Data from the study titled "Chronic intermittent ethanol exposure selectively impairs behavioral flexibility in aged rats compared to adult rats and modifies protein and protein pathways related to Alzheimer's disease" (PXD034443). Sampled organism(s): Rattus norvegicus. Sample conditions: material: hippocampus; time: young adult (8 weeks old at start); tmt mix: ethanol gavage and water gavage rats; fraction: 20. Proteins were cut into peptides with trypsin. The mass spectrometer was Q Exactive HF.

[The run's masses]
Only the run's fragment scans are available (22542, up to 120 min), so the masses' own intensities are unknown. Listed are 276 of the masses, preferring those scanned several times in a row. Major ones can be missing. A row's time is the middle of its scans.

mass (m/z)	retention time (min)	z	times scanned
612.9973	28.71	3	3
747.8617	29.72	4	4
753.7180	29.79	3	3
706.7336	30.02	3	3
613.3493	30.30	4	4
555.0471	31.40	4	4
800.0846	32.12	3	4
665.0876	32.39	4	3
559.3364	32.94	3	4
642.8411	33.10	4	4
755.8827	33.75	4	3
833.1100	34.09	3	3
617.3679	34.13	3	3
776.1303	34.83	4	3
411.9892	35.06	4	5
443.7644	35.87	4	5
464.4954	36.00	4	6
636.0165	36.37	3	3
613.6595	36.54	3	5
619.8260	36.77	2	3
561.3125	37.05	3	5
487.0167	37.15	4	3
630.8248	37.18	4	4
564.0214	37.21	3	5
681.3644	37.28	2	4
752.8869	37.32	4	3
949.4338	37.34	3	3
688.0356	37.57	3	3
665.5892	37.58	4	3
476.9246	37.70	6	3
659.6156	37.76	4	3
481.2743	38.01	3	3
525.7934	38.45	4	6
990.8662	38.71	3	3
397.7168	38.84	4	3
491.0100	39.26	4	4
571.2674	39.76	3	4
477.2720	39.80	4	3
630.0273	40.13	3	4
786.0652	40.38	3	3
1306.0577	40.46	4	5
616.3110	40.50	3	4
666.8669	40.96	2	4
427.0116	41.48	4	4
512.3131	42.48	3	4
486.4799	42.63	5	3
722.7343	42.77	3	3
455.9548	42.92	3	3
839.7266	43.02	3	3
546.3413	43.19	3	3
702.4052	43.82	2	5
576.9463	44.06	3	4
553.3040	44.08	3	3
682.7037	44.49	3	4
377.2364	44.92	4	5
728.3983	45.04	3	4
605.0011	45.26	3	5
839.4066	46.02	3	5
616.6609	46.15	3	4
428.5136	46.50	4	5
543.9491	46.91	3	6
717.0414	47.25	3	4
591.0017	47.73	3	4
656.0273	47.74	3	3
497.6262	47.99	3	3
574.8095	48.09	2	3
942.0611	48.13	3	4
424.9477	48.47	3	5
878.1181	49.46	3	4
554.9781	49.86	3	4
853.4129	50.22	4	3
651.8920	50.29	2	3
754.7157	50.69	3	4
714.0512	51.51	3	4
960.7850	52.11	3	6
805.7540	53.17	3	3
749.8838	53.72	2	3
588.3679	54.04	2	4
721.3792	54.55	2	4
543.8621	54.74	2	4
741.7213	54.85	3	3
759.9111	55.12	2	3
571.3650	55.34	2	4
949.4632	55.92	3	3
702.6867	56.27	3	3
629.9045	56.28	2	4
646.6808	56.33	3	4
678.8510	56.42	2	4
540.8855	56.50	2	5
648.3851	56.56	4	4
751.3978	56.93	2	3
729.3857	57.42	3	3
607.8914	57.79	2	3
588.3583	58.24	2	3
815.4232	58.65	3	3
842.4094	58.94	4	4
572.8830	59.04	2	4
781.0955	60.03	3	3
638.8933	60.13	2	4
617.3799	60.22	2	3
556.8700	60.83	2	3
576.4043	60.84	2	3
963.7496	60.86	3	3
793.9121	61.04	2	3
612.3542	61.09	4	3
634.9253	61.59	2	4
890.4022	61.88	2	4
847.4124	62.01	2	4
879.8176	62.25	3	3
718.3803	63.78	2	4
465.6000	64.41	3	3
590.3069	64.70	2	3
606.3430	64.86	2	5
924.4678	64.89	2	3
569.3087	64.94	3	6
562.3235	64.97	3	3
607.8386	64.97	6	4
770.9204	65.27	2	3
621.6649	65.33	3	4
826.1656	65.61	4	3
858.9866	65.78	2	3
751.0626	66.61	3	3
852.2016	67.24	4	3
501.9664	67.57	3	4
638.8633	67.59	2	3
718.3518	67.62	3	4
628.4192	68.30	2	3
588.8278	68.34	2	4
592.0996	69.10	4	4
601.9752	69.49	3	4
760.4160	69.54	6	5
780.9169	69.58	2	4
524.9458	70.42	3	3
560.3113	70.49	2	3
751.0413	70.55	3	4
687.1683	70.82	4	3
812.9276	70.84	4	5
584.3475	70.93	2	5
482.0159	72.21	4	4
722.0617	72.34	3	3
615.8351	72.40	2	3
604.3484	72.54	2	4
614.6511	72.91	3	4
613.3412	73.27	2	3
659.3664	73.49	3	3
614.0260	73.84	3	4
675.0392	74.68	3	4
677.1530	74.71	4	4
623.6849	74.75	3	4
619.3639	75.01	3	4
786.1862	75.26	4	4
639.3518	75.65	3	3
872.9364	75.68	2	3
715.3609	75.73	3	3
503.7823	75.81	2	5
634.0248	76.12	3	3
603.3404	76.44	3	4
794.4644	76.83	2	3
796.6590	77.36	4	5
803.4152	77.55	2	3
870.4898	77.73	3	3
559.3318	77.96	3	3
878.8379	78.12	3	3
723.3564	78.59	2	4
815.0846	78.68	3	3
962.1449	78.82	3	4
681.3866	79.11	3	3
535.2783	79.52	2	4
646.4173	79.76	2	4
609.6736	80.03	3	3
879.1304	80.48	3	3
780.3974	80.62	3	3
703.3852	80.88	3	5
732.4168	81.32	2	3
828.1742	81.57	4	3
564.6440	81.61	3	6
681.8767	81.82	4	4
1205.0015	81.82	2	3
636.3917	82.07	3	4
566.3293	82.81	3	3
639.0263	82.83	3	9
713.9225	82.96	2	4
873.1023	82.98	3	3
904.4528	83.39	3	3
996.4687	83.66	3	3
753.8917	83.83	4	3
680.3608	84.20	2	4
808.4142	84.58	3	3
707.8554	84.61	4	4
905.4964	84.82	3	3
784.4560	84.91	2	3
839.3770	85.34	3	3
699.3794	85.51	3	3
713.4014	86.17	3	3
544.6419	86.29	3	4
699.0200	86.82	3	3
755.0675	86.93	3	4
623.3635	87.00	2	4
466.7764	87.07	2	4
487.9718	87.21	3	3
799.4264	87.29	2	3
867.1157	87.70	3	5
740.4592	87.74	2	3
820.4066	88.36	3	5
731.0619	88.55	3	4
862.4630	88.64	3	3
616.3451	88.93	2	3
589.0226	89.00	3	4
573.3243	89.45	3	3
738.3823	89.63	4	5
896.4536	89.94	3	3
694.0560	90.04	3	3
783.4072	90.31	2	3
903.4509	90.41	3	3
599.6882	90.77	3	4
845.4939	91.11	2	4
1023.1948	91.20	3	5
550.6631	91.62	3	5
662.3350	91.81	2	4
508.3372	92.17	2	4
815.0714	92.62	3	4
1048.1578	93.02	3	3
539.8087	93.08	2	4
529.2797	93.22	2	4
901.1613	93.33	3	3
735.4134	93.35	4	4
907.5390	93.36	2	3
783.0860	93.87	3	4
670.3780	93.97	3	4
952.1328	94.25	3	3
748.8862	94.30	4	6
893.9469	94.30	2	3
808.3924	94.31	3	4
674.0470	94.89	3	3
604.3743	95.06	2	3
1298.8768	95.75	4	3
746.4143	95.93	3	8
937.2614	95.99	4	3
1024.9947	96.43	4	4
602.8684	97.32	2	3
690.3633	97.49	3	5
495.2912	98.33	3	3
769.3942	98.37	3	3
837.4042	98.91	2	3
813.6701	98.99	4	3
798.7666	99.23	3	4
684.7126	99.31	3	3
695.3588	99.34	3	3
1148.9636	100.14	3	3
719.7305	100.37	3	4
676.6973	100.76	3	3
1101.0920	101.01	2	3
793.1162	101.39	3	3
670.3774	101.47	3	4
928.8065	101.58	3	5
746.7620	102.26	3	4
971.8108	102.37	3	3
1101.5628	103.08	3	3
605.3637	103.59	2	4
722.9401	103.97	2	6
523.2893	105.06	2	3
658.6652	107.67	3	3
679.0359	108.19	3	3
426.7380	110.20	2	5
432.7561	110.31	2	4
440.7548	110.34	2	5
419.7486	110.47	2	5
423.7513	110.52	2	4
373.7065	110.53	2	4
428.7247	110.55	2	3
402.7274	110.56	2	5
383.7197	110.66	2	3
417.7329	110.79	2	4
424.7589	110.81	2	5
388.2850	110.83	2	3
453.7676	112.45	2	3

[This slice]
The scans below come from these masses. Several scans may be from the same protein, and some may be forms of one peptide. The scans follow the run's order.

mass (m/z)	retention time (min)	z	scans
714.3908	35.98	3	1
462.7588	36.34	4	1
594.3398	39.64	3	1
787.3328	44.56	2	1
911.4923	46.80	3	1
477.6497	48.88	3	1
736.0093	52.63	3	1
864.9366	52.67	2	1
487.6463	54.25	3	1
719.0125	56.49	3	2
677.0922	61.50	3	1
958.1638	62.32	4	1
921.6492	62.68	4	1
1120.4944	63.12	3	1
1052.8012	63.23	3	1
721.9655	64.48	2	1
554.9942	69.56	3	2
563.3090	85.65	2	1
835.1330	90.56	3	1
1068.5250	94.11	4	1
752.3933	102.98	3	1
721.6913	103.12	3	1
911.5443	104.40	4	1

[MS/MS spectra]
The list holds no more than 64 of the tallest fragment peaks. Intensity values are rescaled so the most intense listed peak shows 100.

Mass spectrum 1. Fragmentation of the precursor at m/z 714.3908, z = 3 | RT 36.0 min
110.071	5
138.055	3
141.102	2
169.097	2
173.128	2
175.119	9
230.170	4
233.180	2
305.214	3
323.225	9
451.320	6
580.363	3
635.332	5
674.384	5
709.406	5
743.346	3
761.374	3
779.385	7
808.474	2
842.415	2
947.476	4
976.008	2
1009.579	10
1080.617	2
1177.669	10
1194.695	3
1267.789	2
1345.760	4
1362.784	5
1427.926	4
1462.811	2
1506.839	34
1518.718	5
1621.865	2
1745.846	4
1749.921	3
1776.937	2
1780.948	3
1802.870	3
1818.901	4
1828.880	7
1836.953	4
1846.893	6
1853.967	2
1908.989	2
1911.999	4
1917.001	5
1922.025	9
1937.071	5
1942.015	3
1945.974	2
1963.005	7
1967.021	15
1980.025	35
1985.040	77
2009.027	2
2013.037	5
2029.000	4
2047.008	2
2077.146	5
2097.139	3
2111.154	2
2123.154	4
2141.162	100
Proposed peptide: [+304.2071]-SQDGSPAPAPVRPSTTLR (90%)
From: Cullin-9 (Cul9, A0A0G2K652)
Peak identities: 2141.162 p; 1506.839 y15; 1177.669 y11-NH3; 1009.579 y9-NH3; 175.119 y1; 779.385 b5; 674.384 y6; 635.332 b3; 1362.784 y13; 947.476 b7; 1345.760 y13-NH3; 1836.953 b16-NH3; 761.374 b5-H2O; 1194.695 y11; 305.214 tag ion; 1749.921 y17; 1853.967 b16; 1080.617 y10-NH3; 1621.865 y16

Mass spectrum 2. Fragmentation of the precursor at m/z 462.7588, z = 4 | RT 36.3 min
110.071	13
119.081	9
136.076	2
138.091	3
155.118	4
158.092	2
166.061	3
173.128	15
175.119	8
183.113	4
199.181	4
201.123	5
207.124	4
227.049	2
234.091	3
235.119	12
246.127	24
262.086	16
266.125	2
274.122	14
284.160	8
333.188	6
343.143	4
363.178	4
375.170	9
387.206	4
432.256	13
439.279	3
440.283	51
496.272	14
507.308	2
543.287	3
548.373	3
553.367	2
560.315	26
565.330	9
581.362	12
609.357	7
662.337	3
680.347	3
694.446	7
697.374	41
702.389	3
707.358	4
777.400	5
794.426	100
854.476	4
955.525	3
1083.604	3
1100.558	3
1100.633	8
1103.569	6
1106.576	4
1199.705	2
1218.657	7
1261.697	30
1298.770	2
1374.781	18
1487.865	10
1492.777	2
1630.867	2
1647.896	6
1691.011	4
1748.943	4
Proposed peptide: [+304.2071]-VTC[+57.0215]LLYPHQVSAR (99%)
From: WD repeat-containing protein 7 (Wdr7, Q9ERH3)
Peak identities: 794.426 y7; 697.374 y6; 560.315 y5; 110.071 immonium H; 432.256 y4; 375.170 int TC[+57.0215]L; 175.119 y1; 333.188 y3; 777.400 y7-NH3; 387.206 int C[+57.0215]LL; 363.178 int PHQ; 543.287 y5-NH3; 680.347 y6-NH3; 136.076 immonium Y; 158.092 y1-NH3

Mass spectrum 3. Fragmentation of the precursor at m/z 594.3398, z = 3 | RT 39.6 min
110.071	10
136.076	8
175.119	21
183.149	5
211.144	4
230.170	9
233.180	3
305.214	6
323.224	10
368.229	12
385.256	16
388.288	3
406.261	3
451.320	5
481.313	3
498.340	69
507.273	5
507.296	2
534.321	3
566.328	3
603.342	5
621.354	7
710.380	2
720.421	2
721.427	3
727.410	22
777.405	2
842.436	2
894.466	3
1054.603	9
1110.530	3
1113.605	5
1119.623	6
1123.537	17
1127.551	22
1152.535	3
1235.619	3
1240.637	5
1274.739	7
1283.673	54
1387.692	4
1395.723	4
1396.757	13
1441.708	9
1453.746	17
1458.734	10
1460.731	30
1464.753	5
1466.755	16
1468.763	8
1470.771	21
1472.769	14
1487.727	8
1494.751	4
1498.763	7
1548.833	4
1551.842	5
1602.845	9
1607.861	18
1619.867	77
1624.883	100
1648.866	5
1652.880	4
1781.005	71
Proposed peptide: [+304.2071]-SDK[+304.2071]DNDIPIR (99%)
From: Cadherin-4 (Cdh4, Q63149)
Peak identities: 1781.005 p; 498.340 y4; 1283.673 b6; 727.410 y6; 175.119 y1; 385.256 y3; 1396.757 b7; 368.229 y3-NH3; 1054.603 b4; 1274.739 y8; 305.214 tag ion; 507.273 b2; 481.313 y4-NH3; 777.405 int DK[+304.2071]DN; 710.380 y6-NH3; 842.436 y7

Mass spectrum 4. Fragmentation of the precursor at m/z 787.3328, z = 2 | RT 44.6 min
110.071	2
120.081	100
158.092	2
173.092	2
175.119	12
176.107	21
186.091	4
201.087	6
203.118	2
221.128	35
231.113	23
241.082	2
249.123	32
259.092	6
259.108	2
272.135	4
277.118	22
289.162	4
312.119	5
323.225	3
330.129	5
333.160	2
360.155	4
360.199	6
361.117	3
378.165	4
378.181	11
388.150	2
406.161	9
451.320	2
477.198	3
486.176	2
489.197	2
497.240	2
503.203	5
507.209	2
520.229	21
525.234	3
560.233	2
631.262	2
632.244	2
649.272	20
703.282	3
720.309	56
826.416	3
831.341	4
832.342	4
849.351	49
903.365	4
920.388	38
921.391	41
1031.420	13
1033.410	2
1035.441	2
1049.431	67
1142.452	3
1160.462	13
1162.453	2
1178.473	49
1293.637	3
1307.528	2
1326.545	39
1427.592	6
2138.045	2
Proposed peptide: FTFEEAEAEC[+57.0215]ANR (99%)
From: Versican core protein (Vcan, D4A8Y6)
Peak identities: 120.081 immonium F; 1049.431 y9; 720.309 y6; 1178.473 y10; 849.351 y7; 921.391 y8 isotope; 920.388 y8; 221.128 a2; 249.123 b2; 231.113 b2-H2O; 277.118 int FE; 520.229 y4; 649.272 y5; 1031.420 y9-H2O; 1160.462 y10-H2O; 175.119 y1; 378.181 b3-H2O; 406.161 int FEE; 360.199 y3; 259.092 int EE; 201.087 int EA; 330.129 int EEA; 312.119 int EEA-H2O; 503.203 y4-NH3; 289.162 y2; 378.165 int TFE; 272.135 y2-NH3; 832.342 y7-H2O isotope; 831.341 y7-H2O; 360.155 int TFE-H2O; 903.365 y8-NH3; 703.282 y6-NH3; 525.234 b4; 477.198 int FEEA; 361.117 int AEC[+57.0215]; 241.082 int EE-H2O; 1307.528 y11-H2O; 497.240 a4; 158.092 y1-NH3; 259.108 int FE-H2O; 388.150 int FEE-H2O; 631.262 y5-H2O; 173.092 int EA-CO; 507.209 int TFEE; 632.244 y5-NH3

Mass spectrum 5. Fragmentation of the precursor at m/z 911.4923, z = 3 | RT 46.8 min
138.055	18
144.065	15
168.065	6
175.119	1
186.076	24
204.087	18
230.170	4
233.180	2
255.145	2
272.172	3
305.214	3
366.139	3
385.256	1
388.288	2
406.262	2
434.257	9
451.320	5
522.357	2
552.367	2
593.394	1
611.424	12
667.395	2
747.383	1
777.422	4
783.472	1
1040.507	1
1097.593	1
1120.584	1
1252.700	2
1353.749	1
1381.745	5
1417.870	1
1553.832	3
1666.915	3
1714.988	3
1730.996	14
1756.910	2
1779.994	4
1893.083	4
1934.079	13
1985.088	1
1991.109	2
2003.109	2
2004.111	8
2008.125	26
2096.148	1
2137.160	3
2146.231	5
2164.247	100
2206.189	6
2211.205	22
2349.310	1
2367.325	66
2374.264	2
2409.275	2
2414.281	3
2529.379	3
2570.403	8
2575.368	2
Proposed peptide: [+304.2071]-EPSEK[+304.2071]TTGDIILPR + O-linked sugar of composition HexNAc2Hex1 (+568.212 Da) (site open) (90%)
From: Versican core protein (Vcan, D4A8Y6)
Peak identities: 2164.247 Y0; 2367.325 Y1; 186.076 ox HexNAc-H2O; 204.087 ox HexNAc; 138.055 ox HexNAc fragment; 144.065 ox HexNAc fragment; 1730.996 y13; 611.424 y5; 434.257 b1; 168.065 ox HexNAc-2H2O; 1779.994 b11; 777.422 b9++; 1893.083 b12; 1553.832 b9; 1666.915 b10; 272.172 y2; 305.214 tag ion; 366.139 ox HexHexNAc; 406.262 a1; 255.145 y2-NH3; 385.256 y3; 747.383 b4; 175.119 y1; 1417.870 y10; 783.472 y7

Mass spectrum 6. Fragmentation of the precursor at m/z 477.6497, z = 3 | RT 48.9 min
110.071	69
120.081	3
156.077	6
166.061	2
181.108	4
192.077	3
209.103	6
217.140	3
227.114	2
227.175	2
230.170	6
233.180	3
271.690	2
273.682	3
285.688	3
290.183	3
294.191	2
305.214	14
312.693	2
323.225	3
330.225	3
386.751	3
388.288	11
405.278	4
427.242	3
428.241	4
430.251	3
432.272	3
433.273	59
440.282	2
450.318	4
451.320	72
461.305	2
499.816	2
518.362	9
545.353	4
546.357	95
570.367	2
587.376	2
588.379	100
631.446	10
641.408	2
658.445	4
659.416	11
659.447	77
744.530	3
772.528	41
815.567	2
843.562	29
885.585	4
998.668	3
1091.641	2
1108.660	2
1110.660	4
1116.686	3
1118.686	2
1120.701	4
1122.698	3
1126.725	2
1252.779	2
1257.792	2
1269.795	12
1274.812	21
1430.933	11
Proposed peptide: [+304.2071]-QLLLAHK[+304.2071] (99%)
From: Cyclic AMP-dependent transcription factor ATF-2 (Atf2, Q00969)
Peak identities: 588.379 y2; 546.357 b2; 659.447 b3; 451.320 y1; 110.071 immonium H; 433.273 b1; 772.528 b4; 843.562 b5; 305.214 tag ion; 659.416 y3; 1430.933 p; 631.446 a3; 518.362 a2; 209.103 int AH; 405.278 a1; 885.585 y5; 181.108 int AH-CO; 744.530 a4; 386.751 y4++; 998.668 y6; 815.567 a5; 227.175 int LL; 641.408 y3-H2O; 570.367 y2-H2O

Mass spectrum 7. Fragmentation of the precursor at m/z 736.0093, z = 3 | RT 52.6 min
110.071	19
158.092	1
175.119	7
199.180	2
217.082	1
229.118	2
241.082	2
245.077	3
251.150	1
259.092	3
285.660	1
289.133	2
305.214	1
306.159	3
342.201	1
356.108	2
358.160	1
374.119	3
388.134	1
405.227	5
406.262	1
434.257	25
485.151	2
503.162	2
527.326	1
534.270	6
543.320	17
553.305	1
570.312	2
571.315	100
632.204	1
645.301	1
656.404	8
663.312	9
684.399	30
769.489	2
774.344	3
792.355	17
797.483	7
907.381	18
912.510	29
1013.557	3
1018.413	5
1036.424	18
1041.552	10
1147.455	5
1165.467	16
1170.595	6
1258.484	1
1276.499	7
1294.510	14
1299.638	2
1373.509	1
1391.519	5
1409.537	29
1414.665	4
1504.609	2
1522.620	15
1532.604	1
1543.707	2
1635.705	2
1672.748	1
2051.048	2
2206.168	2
Proposed peptide: [+304.2071]-EHLLDEEEDEEEVMR (99%)
From: WD repeat-containing protein 7 (Wdr7, Q9ERH3)
Peak identities: 571.315 b2; 684.399 b3; 1409.537 y11; 912.510 b5; 434.257 b1; 110.071 immonium H; 1036.424 y8; 907.381 y7; 792.355 y6; 543.320 a2; 1165.467 y9; 1522.620 y12; 1294.510 y10; 1041.552 b6; 663.312 y5; 656.404 a3; 175.119 y1; 797.483 b4; 1276.499 y10-H2O; 534.270 y4; 1170.595 b7; 1018.413 y8-H2O; 1391.519 y11-H2O; 405.227 y3; 1147.455 y9-H2O; 1414.665 b9; 774.344 y6-H2O; 245.077 int DE; 306.159 y2; 1013.557 a6; 374.119 int DEE; 259.092 int EE; 769.489 a4; 1635.705 y13; 1543.707 b10; 1299.638 b8; 1504.609 y12-H2O; 503.162 int DEEE; 241.082 int EE-H2O; 289.133 y2-NH3; 229.118 int LD; 356.108 int DEE-H2O; 217.082 int DE-CO; 358.160 int LDE; 1672.748 b11; 406.262 a1; 553.305 b2-H2O; 342.201 int LLD; 251.150 int HL; 645.301 y5-H2O; 158.092 y1-NH3; 388.134 int EEE; 305.214 tag ion

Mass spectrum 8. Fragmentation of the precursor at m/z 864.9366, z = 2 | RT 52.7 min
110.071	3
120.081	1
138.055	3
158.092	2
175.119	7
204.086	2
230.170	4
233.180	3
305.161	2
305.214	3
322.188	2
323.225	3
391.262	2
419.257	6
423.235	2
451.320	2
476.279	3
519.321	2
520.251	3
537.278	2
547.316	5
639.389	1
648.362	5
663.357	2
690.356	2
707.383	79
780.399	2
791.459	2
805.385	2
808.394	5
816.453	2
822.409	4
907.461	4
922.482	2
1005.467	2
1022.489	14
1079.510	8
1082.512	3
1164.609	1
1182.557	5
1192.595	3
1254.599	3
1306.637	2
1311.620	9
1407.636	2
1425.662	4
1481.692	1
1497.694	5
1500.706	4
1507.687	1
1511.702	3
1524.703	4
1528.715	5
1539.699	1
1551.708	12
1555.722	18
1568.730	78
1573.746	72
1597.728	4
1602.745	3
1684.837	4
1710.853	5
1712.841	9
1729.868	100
Proposed peptide: [+304.2071]-NGATC[+57.0215]VDGLNTFR (99%)
From: Versican core protein (Vcan, D4A8Y6)
Peak identities: 707.383 y6; 1022.489 b7; 1079.510 b8; 175.119 y1; 419.257 b1; 1182.557 y10; 808.394 b5; 547.316 b3; 648.362 b4; 822.409 y7; 907.461 b6; 305.214 tag ion; 476.279 b2; 1192.595 b9; 520.251 y4-NH3; 322.188 y2; 690.356 y6-NH3; 519.321 a3; 305.161 y2-NH3; 805.385 y7-NH3; 423.235 y3; 1306.637 b10; 537.278 y4; 1005.467 b7-NH3; 780.399 a5; 158.092 y1-NH3; 391.262 a1; 120.081 immonium F

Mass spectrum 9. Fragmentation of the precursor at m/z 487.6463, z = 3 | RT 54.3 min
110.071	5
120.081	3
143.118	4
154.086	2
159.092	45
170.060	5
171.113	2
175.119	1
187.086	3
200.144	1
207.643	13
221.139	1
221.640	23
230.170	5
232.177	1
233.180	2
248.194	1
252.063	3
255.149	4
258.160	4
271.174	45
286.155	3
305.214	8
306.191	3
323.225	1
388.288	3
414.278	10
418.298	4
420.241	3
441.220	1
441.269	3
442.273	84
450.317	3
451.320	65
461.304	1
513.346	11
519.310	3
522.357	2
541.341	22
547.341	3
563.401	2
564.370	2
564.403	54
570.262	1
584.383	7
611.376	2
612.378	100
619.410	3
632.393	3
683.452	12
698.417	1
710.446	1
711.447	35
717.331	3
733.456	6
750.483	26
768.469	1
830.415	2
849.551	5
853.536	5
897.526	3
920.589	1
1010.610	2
Proposed peptide: [+304.2071]-HVAVWLK[+304.2071] (99%)
From: Sphingomyelin synthase-related protein 1 (Samd8, Q641X0)
Peak identities: 612.378 b3; 442.273 b1; 451.320 y1; 564.403 y2; 271.174 b2++; 159.092 immonium W; 711.447 b4; 750.483 y3; 221.640 b1++; 541.341 b2; 683.452 a4; 513.346 a2; 414.278 a1; 305.214 tag ion; 584.383 a3; 733.456 y3-NH3; 849.551 y4; 110.071 immonium H; 143.118 int VA-CO; 258.160 int VW-CO; 286.155 int VW; 897.526 b5; 171.113 int VA; 1010.610 b6; 920.589 y5

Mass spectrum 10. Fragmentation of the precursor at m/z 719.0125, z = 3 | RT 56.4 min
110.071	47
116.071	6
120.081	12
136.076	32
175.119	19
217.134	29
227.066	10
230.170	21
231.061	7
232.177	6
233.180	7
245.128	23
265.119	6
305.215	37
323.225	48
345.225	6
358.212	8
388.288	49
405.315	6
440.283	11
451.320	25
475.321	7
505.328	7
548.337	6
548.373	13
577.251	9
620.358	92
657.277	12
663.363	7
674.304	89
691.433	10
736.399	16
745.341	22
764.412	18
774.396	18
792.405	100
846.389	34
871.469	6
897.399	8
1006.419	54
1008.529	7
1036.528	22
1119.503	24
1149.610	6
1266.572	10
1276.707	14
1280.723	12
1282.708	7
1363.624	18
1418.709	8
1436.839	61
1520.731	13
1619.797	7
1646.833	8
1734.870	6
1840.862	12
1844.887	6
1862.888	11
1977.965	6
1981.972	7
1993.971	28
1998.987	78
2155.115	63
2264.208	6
Proposed peptide: [+42.0106]-SDDK[+304.2071]PFLC[+57.0215]TAPGC[+57.0215]GQR (99%)
From: Cyclic AMP-dependent transcription factor ATF-2 (Atf2, Q00969)
Peak identities: 792.405 b4; 674.304 y6; 1006.419 y9; 305.215 tag ion; 846.389 y8; 1119.503 y10; 1036.528 b6; 745.341 y7; 175.119 y1; 774.396 b4-H2O; 764.412 a4; 1363.624 y12; 120.081 immonium F; 657.277 y6-NH3; 1266.572 y11; 227.066 b2-H2O; 577.251 y5; 358.212 int PFL; 663.363 int DDK[+304.2071]; 1008.529 a6; 1149.610 b7

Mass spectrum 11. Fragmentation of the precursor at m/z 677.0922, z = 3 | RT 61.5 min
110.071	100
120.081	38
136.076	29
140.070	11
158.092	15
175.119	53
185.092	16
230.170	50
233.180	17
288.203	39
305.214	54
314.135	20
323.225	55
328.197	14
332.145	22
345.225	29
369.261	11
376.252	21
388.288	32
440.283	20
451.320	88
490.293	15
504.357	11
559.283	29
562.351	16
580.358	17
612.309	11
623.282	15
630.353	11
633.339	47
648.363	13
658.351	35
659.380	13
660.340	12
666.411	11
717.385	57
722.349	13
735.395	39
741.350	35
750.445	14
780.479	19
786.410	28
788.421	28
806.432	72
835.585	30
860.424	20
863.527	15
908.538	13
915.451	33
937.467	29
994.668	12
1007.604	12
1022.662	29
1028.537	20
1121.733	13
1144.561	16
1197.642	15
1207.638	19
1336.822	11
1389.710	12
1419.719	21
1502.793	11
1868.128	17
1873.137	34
Proposed peptide: [+304.2071]-K[+304.2071]VWVQSLEK[+304.2071] (90%)
From: Cyclic AMP-dependent transcription factor ATF-2 (Atf2, Q00969)
Peak identities: 451.320 y1; 305.214 tag ion; 1022.662 b3; 780.479 y4; 580.358 y2; 562.351 y2-H2O; 908.538 y5; 1121.733 b4; 994.668 a3; 1007.604 y6; 1336.822 b6; 369.261 b1++

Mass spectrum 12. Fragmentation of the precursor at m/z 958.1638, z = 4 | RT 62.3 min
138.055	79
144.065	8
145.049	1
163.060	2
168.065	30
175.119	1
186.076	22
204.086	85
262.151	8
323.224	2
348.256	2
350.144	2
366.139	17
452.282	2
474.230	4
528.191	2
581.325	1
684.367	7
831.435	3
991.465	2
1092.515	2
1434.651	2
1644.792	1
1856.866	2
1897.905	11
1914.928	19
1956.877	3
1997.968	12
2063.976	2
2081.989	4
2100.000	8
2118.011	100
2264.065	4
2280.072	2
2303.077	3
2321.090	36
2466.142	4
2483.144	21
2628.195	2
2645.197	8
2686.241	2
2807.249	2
Proposed peptide: [+304.2071]-FENQTC[+57.0215]FPLPDSR, glycosylated (about 1915 Da of glycan, composition uncertain) (90%)
From: Versican core protein (Vcan, D4A8Y6)
Peak identities: 2118.011 Y1; 204.086 ox HexNAc; 138.055 ox HexNAc fragment; 2321.090 Y2; 168.065 ox HexNAc-2H2O; 186.076 ox HexNAc-H2O; 2483.144 Y3; 1914.928 Y0; 366.139 ox HexHexNAc; 144.065 ox HexNAc fragment; 262.151 y2; 2645.197 Y4; 684.367 y6; 2264.065 Y1+Fuc; 474.230 y4; 831.435 y7; 991.465 y8; 2807.249 Y5; 528.191 ox Hex2HexNAc; 452.282 b1; 1092.515 y9; 581.325 b2; 175.119 y1

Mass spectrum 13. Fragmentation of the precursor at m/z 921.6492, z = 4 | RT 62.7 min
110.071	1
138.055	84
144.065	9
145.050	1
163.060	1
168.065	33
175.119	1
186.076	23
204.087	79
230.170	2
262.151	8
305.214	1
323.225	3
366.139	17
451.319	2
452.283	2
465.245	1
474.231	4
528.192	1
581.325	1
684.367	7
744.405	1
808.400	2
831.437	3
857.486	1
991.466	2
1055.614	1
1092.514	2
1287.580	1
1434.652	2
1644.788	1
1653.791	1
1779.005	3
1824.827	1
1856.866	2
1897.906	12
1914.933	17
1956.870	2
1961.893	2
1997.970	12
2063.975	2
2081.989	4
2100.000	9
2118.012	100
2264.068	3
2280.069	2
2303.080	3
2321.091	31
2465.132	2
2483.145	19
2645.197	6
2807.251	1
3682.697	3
Proposed peptide: [+304.2071]-FEN[+1768.6395]QTC[+57.0215]FPLPDSR (90%)
From: Versican core protein (Vcan, D4A8Y6)
Peak identities: 2118.012 Y1; 138.055 ox HexNAc fragment; 204.087 ox HexNAc; 168.065 ox HexNAc-2H2O; 2321.091 Y2; 186.076 ox HexNAc-H2O; 2483.145 Y3; 1914.933 Y0; 366.139 ox HexHexNAc; 144.065 ox HexNAc fragment; 262.151 y2; 684.367 y6; 2645.197 Y4; 474.231 y4; 2264.068 Y1+Fuc; 831.437 y7; 991.466 y8; 1092.514 y9; 452.283 b1; 305.214 tag ion; 528.192 ox Hex2HexNAc; 581.325 b2; 1653.791 b11; 2807.251 Y5; 175.119 y1

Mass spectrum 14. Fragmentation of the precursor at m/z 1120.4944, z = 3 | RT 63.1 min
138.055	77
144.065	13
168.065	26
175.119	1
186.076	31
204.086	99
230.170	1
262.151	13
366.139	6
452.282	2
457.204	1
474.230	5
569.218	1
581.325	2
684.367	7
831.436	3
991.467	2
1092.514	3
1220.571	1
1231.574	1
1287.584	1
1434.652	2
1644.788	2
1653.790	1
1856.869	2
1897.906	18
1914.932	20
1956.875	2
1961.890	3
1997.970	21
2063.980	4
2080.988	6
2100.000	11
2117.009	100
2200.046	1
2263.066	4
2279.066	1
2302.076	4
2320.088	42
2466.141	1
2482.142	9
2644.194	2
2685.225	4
Proposed peptide: unassigned

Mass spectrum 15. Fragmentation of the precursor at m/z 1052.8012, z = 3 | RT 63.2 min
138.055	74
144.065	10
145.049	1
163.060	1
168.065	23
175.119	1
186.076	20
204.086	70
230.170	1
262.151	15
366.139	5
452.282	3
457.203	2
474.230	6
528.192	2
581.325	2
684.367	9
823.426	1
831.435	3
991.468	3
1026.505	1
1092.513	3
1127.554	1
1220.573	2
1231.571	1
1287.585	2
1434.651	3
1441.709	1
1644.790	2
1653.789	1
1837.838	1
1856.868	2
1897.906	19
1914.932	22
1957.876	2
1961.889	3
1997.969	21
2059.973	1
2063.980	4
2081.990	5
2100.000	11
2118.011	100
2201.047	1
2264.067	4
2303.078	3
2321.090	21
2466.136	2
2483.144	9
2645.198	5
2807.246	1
Proposed peptide: [+304.2071]-FEN[+1241.4545]QTC[+57.0215]FPLPDSR (90%)
From: Versican core protein (Vcan, D4A8Y6)
Peak identities: 2118.011 Y1; 138.055 ox HexNAc fragment; 204.086 ox HexNAc; 168.065 ox HexNAc-2H2O; 1914.932 Y0; 2321.090 Y2; 186.076 ox HexNAc-H2O; 262.151 y2; 144.065 ox HexNAc fragment; 2483.144 Y3; 684.367 y6; 474.230 y4; 2645.198 Y4; 366.139 ox HexHexNAc; 2264.067 Y1+Fuc; 831.435 y7; 452.282 b1; 1092.513 y9; 991.468 y8; 581.325 b2; 1220.573 y10; 528.192 ox Hex2HexNAc; 457.203 y4-NH3; 1653.789 b11; 1231.571 b7; 175.119 y1; 823.426 b4; 2807.246 Y5; 1441.709 b9

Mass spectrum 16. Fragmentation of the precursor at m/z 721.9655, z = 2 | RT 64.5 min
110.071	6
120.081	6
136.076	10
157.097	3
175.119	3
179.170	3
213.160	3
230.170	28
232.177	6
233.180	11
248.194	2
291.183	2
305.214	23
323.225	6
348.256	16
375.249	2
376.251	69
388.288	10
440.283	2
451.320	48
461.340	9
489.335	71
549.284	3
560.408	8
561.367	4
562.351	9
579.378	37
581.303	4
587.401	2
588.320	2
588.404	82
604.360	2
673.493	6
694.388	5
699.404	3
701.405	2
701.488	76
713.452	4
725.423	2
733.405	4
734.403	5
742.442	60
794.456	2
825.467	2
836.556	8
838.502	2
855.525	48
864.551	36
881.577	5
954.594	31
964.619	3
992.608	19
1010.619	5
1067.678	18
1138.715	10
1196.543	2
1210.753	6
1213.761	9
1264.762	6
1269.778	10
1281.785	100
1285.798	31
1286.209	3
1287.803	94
Proposed peptide: [+304.2071]-AIVLYQK[+304.2071] (99%)
From: Islet cell autoantigen 1 (Ica1, Q63054)
Peak identities: 588.404 b3; 701.488 b4; 489.335 b2; 376.251 b1; 742.442 y3; 855.525 y4; 451.320 y1; 579.378 y2; 864.551 b5; 954.594 y5; 305.214 tag ion; 992.608 b6; 1067.678 y6; 348.256 a1; 136.076 immonium Y; 562.351 y2-NH3; 461.340 a2; 836.556 a5; 560.408 a3; 673.493 a4; 713.452 p-NH3++; 561.367 y2-H2O; 213.160 int IV; 964.619 a6; 838.502 y4-NH3

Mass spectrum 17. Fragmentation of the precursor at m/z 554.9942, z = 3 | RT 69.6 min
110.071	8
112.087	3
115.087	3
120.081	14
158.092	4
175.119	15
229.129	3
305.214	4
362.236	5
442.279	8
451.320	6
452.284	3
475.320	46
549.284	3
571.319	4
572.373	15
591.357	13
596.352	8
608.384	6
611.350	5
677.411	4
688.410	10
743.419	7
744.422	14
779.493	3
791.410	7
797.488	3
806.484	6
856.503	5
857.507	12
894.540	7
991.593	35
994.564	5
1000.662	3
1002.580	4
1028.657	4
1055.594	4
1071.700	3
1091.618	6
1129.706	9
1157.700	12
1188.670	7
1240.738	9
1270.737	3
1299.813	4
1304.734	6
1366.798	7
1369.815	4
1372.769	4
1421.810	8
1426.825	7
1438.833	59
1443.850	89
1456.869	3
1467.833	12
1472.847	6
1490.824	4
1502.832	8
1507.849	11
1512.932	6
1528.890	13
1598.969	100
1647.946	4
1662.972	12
Proposed peptide: [+304.2071]-FRPPLLEM[+15.9949]LAR (90%)
From: WD repeat-containing protein 7 (Wdr7, Q9ERH3)
Peak identities: 991.593 y9-CH4SO; 175.119 y1; 120.081 immonium F; 591.357 b2-NH3; 1662.972 p; 1157.700 b7; 688.410 b3-NH3; 1240.738 b8-CH4SO; 1129.706 a7; 442.279 y4-CH4SO; 894.540 y8-CH4SO; 608.384 b2; 1304.734 b8; 158.092 y1-NH3; 571.319 y5-CH4SO; 1028.657 b6; 1055.594 y9; 305.214 tag ion; 112.087 immonium R-NH3; 797.488 y7-CH4SO; 1000.662 a6; 229.129 y2-NH3; 452.284 b1

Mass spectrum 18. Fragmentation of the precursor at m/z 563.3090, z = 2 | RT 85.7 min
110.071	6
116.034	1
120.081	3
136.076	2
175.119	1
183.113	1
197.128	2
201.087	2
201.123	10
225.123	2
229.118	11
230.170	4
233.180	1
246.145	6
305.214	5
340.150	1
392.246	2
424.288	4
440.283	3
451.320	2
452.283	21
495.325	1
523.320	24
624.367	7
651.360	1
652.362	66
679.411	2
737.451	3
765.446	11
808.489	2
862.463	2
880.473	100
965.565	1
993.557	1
Proposed peptide: [+304.2071]-FAELDIN (99%)
From: CTP synthase 2 (Ctps2, Q5U2N0)
Peak identities: 880.473 b5; 652.362 b3; 523.320 b2; 452.283 b1; 765.446 b4; 229.118 y2-NH3; 624.367 a3; 246.145 y2; 305.214 tag ion; 424.288 a1; 120.081 immonium F; 737.451 a4; 862.463 b5-H2O; 201.087 int AE; 495.325 a2; 116.034 y1-NH3; 993.557 b6; 965.565 a6

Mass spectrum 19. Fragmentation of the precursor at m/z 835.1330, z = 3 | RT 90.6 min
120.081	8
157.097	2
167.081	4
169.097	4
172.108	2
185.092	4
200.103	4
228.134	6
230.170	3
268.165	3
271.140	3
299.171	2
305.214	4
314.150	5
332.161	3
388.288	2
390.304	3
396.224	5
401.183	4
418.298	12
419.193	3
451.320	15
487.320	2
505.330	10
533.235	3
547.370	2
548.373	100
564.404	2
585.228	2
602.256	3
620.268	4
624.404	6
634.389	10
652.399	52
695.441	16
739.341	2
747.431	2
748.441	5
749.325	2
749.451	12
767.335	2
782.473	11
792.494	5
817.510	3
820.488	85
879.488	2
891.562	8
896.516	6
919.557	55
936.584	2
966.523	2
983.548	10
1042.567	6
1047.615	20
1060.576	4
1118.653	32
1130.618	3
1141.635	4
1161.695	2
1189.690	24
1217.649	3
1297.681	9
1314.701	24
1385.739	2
Proposed peptide: [+304.2071]-ISFPAVQAAPSFSNSFPK[+304.2071] (99%)
From: Tryptophan--tRNA ligase, cytoplasmic (Wars1, Q6P7B0)
Peak identities: 548.373 y2; 820.488 b5; 919.557 b6; 652.399 b3; 1118.653 b8; 1314.701 y9; 1189.690 b9; 1047.615 b7; 695.441 y3; 451.320 y1; 749.451 b4; 418.298 b1; 782.473 y4; 983.548 y6; 634.389 b3-H2O; 505.330 b2; 1297.681 y9-NH3; 891.562 a6; 120.081 immonium F; 896.516 y5; 228.134 int VQ; 624.404 a3; 314.150 int SFP-H2O; 396.224 int PAVQ; 792.494 a5; 200.103 int QA; 185.092 int PS; 305.214 tag ion; 620.268 int PSFSNS; 167.081 int PS-H2O; 169.097 int PA; 271.140 int QAA; 1130.618 y7; 419.193 int PSFS; 1217.649 y8; 268.165 int PAV; 332.161 int SFP; 533.235 int PSFSN; 390.304 a1; 299.171 int AVQ; 966.523 y6-NH3; 1385.739 y10; 487.320 b2-H2O; 879.488 y5-NH3; 1161.695 a9; 172.108 int QA-CO; 157.097 int PS-CO

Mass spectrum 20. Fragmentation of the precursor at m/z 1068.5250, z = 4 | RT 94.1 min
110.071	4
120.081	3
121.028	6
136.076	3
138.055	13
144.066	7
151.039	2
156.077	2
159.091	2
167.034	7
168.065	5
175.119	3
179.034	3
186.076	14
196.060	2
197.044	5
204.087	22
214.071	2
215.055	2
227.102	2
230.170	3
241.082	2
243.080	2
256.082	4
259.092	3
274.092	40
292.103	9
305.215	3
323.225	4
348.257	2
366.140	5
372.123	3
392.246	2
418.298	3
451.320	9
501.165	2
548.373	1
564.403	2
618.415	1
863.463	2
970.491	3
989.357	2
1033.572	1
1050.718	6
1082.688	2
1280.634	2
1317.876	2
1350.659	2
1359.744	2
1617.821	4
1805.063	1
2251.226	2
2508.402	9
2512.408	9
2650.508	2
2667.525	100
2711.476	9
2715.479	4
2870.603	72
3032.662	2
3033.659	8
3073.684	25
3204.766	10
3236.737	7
Proposed peptide: not identified

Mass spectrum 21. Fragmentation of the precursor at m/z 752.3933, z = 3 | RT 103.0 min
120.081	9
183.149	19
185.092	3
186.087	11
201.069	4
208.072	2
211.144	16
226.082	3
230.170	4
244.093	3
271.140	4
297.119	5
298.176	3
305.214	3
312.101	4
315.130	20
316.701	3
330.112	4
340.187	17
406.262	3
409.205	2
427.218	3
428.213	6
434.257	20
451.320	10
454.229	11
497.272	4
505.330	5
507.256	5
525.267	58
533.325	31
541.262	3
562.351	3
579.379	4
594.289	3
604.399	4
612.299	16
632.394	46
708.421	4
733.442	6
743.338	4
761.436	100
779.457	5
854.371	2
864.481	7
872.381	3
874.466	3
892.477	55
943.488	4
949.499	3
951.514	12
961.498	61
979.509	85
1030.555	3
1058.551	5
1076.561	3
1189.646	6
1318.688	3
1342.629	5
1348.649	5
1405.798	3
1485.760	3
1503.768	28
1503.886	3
Proposed peptide: VNGIWALMNMAFQAEQK[+304.2071] (65%)
From: Armadillo repeat-containing protein 8 (Armc8, F1M943), if the peptide is right
Peak identities: 451.320 y1; 120.081 immonium F; 1348.649 b12; 779.457 y4; 579.379 y2; 708.421 y3; 271.140 b3; 305.214 tag ion; 562.351 y2-NH3

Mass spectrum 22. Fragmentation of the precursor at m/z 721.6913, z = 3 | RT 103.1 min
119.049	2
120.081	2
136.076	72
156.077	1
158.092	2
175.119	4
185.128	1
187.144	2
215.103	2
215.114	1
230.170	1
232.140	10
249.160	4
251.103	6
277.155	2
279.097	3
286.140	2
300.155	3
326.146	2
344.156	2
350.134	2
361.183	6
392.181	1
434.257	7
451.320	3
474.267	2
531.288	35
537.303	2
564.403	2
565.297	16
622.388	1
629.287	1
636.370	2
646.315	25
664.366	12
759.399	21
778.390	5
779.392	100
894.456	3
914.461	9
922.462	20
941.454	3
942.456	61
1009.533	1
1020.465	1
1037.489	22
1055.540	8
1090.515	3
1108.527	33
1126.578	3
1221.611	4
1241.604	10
Proposed peptide: [+304.2071]-EMVDYIADYLDGIEGR (99%)
From: Aromatic-L-amino-acid decarboxylase (Ddc, P14173)
Peak identities: 779.392 b4; 136.076 immonium Y; 942.456 b5; 531.288 y5; 1108.527 y10; 646.315 y6; 1037.489 y9; 759.399 y7; 922.462 y8; 565.297 b2; 664.366 b3; 232.140 y2; 1241.604 b8; 914.461 a5; 1055.540 b6; 434.257 b1; 251.103 int DY-CO; 361.183 y3; 175.119 y1; 249.160 int YI-CO; 1221.611 y11; 300.155 int IAD; 1126.578 b7; 1090.515 y10-H2O; 279.097 int DY; 474.267 y4; 158.092 y1-NH3; 215.103 int VD; 537.303 a2; 350.134 int ADY; 344.156 y3-NH3; 277.155 int YI; 636.370 a3; 286.140 int LDG; 392.181 int DYI; 1020.465 y9-NH3; 185.128 int IA; 629.287 y6-NH3; 215.114 y2-NH3

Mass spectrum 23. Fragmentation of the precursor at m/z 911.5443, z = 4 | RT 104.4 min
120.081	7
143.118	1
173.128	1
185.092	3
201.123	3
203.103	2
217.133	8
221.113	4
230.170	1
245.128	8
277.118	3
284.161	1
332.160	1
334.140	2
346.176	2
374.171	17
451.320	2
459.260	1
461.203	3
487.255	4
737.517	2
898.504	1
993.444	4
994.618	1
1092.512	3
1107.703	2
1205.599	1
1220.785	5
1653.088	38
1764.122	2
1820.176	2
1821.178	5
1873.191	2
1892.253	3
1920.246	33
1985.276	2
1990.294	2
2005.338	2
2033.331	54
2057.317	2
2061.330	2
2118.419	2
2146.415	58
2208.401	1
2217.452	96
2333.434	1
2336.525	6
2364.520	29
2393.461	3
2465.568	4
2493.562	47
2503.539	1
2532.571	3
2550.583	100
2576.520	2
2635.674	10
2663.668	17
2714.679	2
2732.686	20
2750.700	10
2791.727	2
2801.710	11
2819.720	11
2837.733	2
Proposed peptide: [+304.2071]-K[+304.2071]QELLK[+304.2071]PAVILAFEGISSPFEIVTT (99%)
From: Neutral ceramidase (Asah2, Q91XT9)
Peak identities: 2550.583 b15; 2217.452 b12; 2146.415 b11; 2033.331 b10; 2493.562 b14; 1653.088 b6; 1920.246 b9; 2364.520 b13; 2732.686 b17-H2O; 2663.668 b16; 374.171 int PFE; 2819.720 b18-H2O; 2750.700 b17; 2635.674 a16; 245.128 int PF; 217.133 int PF-CO; 120.081 immonium F; 2336.525 a13; 1821.178 b8; 1220.785 b5; 487.255 int PFEI; 221.113 y2; 2465.568 a14; 277.118 int FE; 201.123 int IS; 1892.253 a9; 185.092 int SP; 2532.571 b15-H2O; 461.203 int SPFE; 1107.703 b4; 334.140 int FEG; 203.103 y2-H2O; 2005.338 a10; 2118.419 a11; 737.517 b1; 2837.733 b18; 994.618 b3; 173.128 int IS-CO; 332.160 int SPF

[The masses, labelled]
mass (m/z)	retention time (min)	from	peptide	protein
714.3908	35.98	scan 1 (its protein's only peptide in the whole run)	[+304.2071]-SQDGSPAPAPVRPSTTLR	Cul9 (rests on one peptide)
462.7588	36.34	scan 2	[+304.2071]-VTC[+57.0215]LLYPHQVSAR	Wdr7
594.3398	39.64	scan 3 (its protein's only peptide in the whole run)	[+304.2071]-SDK[+304.2071]DNDIPIR	Cdh4 (rests on one peptide)
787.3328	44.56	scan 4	FTFEEAEAEC[+57.0215]ANR	Vcan
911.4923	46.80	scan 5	[+304.2071]-EPSEK[+304.2071]TTGDIILPR + O-linked sugar of composition HexNAc2Hex1 (+568.212 Da) (site open)	Vcan
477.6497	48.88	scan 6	[+304.2071]-QLLLAHK[+304.2071]	Atf2
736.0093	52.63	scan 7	[+304.2071]-EHLLDEEEDEEEVMR	Wdr7
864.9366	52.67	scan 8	[+304.2071]-NGATC[+57.0215]VDGLNTFR	Vcan
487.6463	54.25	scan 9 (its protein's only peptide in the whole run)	[+304.2071]-HVAVWLK[+304.2071]	Samd8 (rests on one peptide)
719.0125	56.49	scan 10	[+42.0106]-SDDK[+304.2071]PFLC[+57.0215]TAPGC[+57.0215]GQR	Atf2
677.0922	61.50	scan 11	[+304.2071]-K[+304.2071]VWVQSLEK[+304.2071]	Atf2
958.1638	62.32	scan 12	[+304.2071]-FENQTC[+57.0215]FPLPDSR, glycosylated (about 1915 Da of glycan, composition uncertain)	Vcan
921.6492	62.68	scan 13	[+304.2071]-FEN[+1768.6395]QTC[+57.0215]FPLPDSR	Vcan
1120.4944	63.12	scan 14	unassigned	-
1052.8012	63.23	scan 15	[+304.2071]-FEN[+1241.4545]QTC[+57.0215]FPLPDSR	Vcan
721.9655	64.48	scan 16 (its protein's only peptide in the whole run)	[+304.2071]-AIVLYQK[+304.2071]	Ica1 (rests on one peptide)
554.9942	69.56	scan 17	[+304.2071]-FRPPLLEM[+15.9949]LAR	Wdr7
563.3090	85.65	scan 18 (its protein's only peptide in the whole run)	[+304.2071]-FAELDIN	Ctps2 (rests on one peptide)
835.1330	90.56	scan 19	[+304.2071]-ISFPAVQAAPSFSNSFPK[+304.2071]	Wars1
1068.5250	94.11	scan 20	unassigned	-
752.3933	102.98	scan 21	VNGIWALMNMAFQAEQK[+304.2071] (uncertain)	Armc8, if the peptide is right
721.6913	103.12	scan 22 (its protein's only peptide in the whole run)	[+304.2071]-EMVDYIADYLDGIEGR	Ddc (rests on one peptide)
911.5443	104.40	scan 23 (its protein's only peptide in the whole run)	[+304.2071]-K[+304.2071]QELLK[+304.2071]PAVILAFEGISSPFEIVTT	Asah2 (rests on one peptide)

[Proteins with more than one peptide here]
- Scans 2, 7 and 17: 3 peptides of WD repeat-containing protein 7 (Wdr7, Q9ERH3). These scans cover residues 467-479, 756-770 and 1002-1012 of its 1488 residues.
- Scans 4, 5, 8, 12, 13 and 15: 4 peptides of Versican core protein (Vcan, D4A8Y6). These scans cover residues 261-273, 328-340, 1218-1231 and 3099-3111 of its 3357 residues.
- Scans 6, 10 and 11: 3 peptides of Cyclic AMP-dependent transcription factor ATF-2 (Atf2, Q00969). These scans cover residues 2-17, 356-364 and 392-398 of its 487 residues.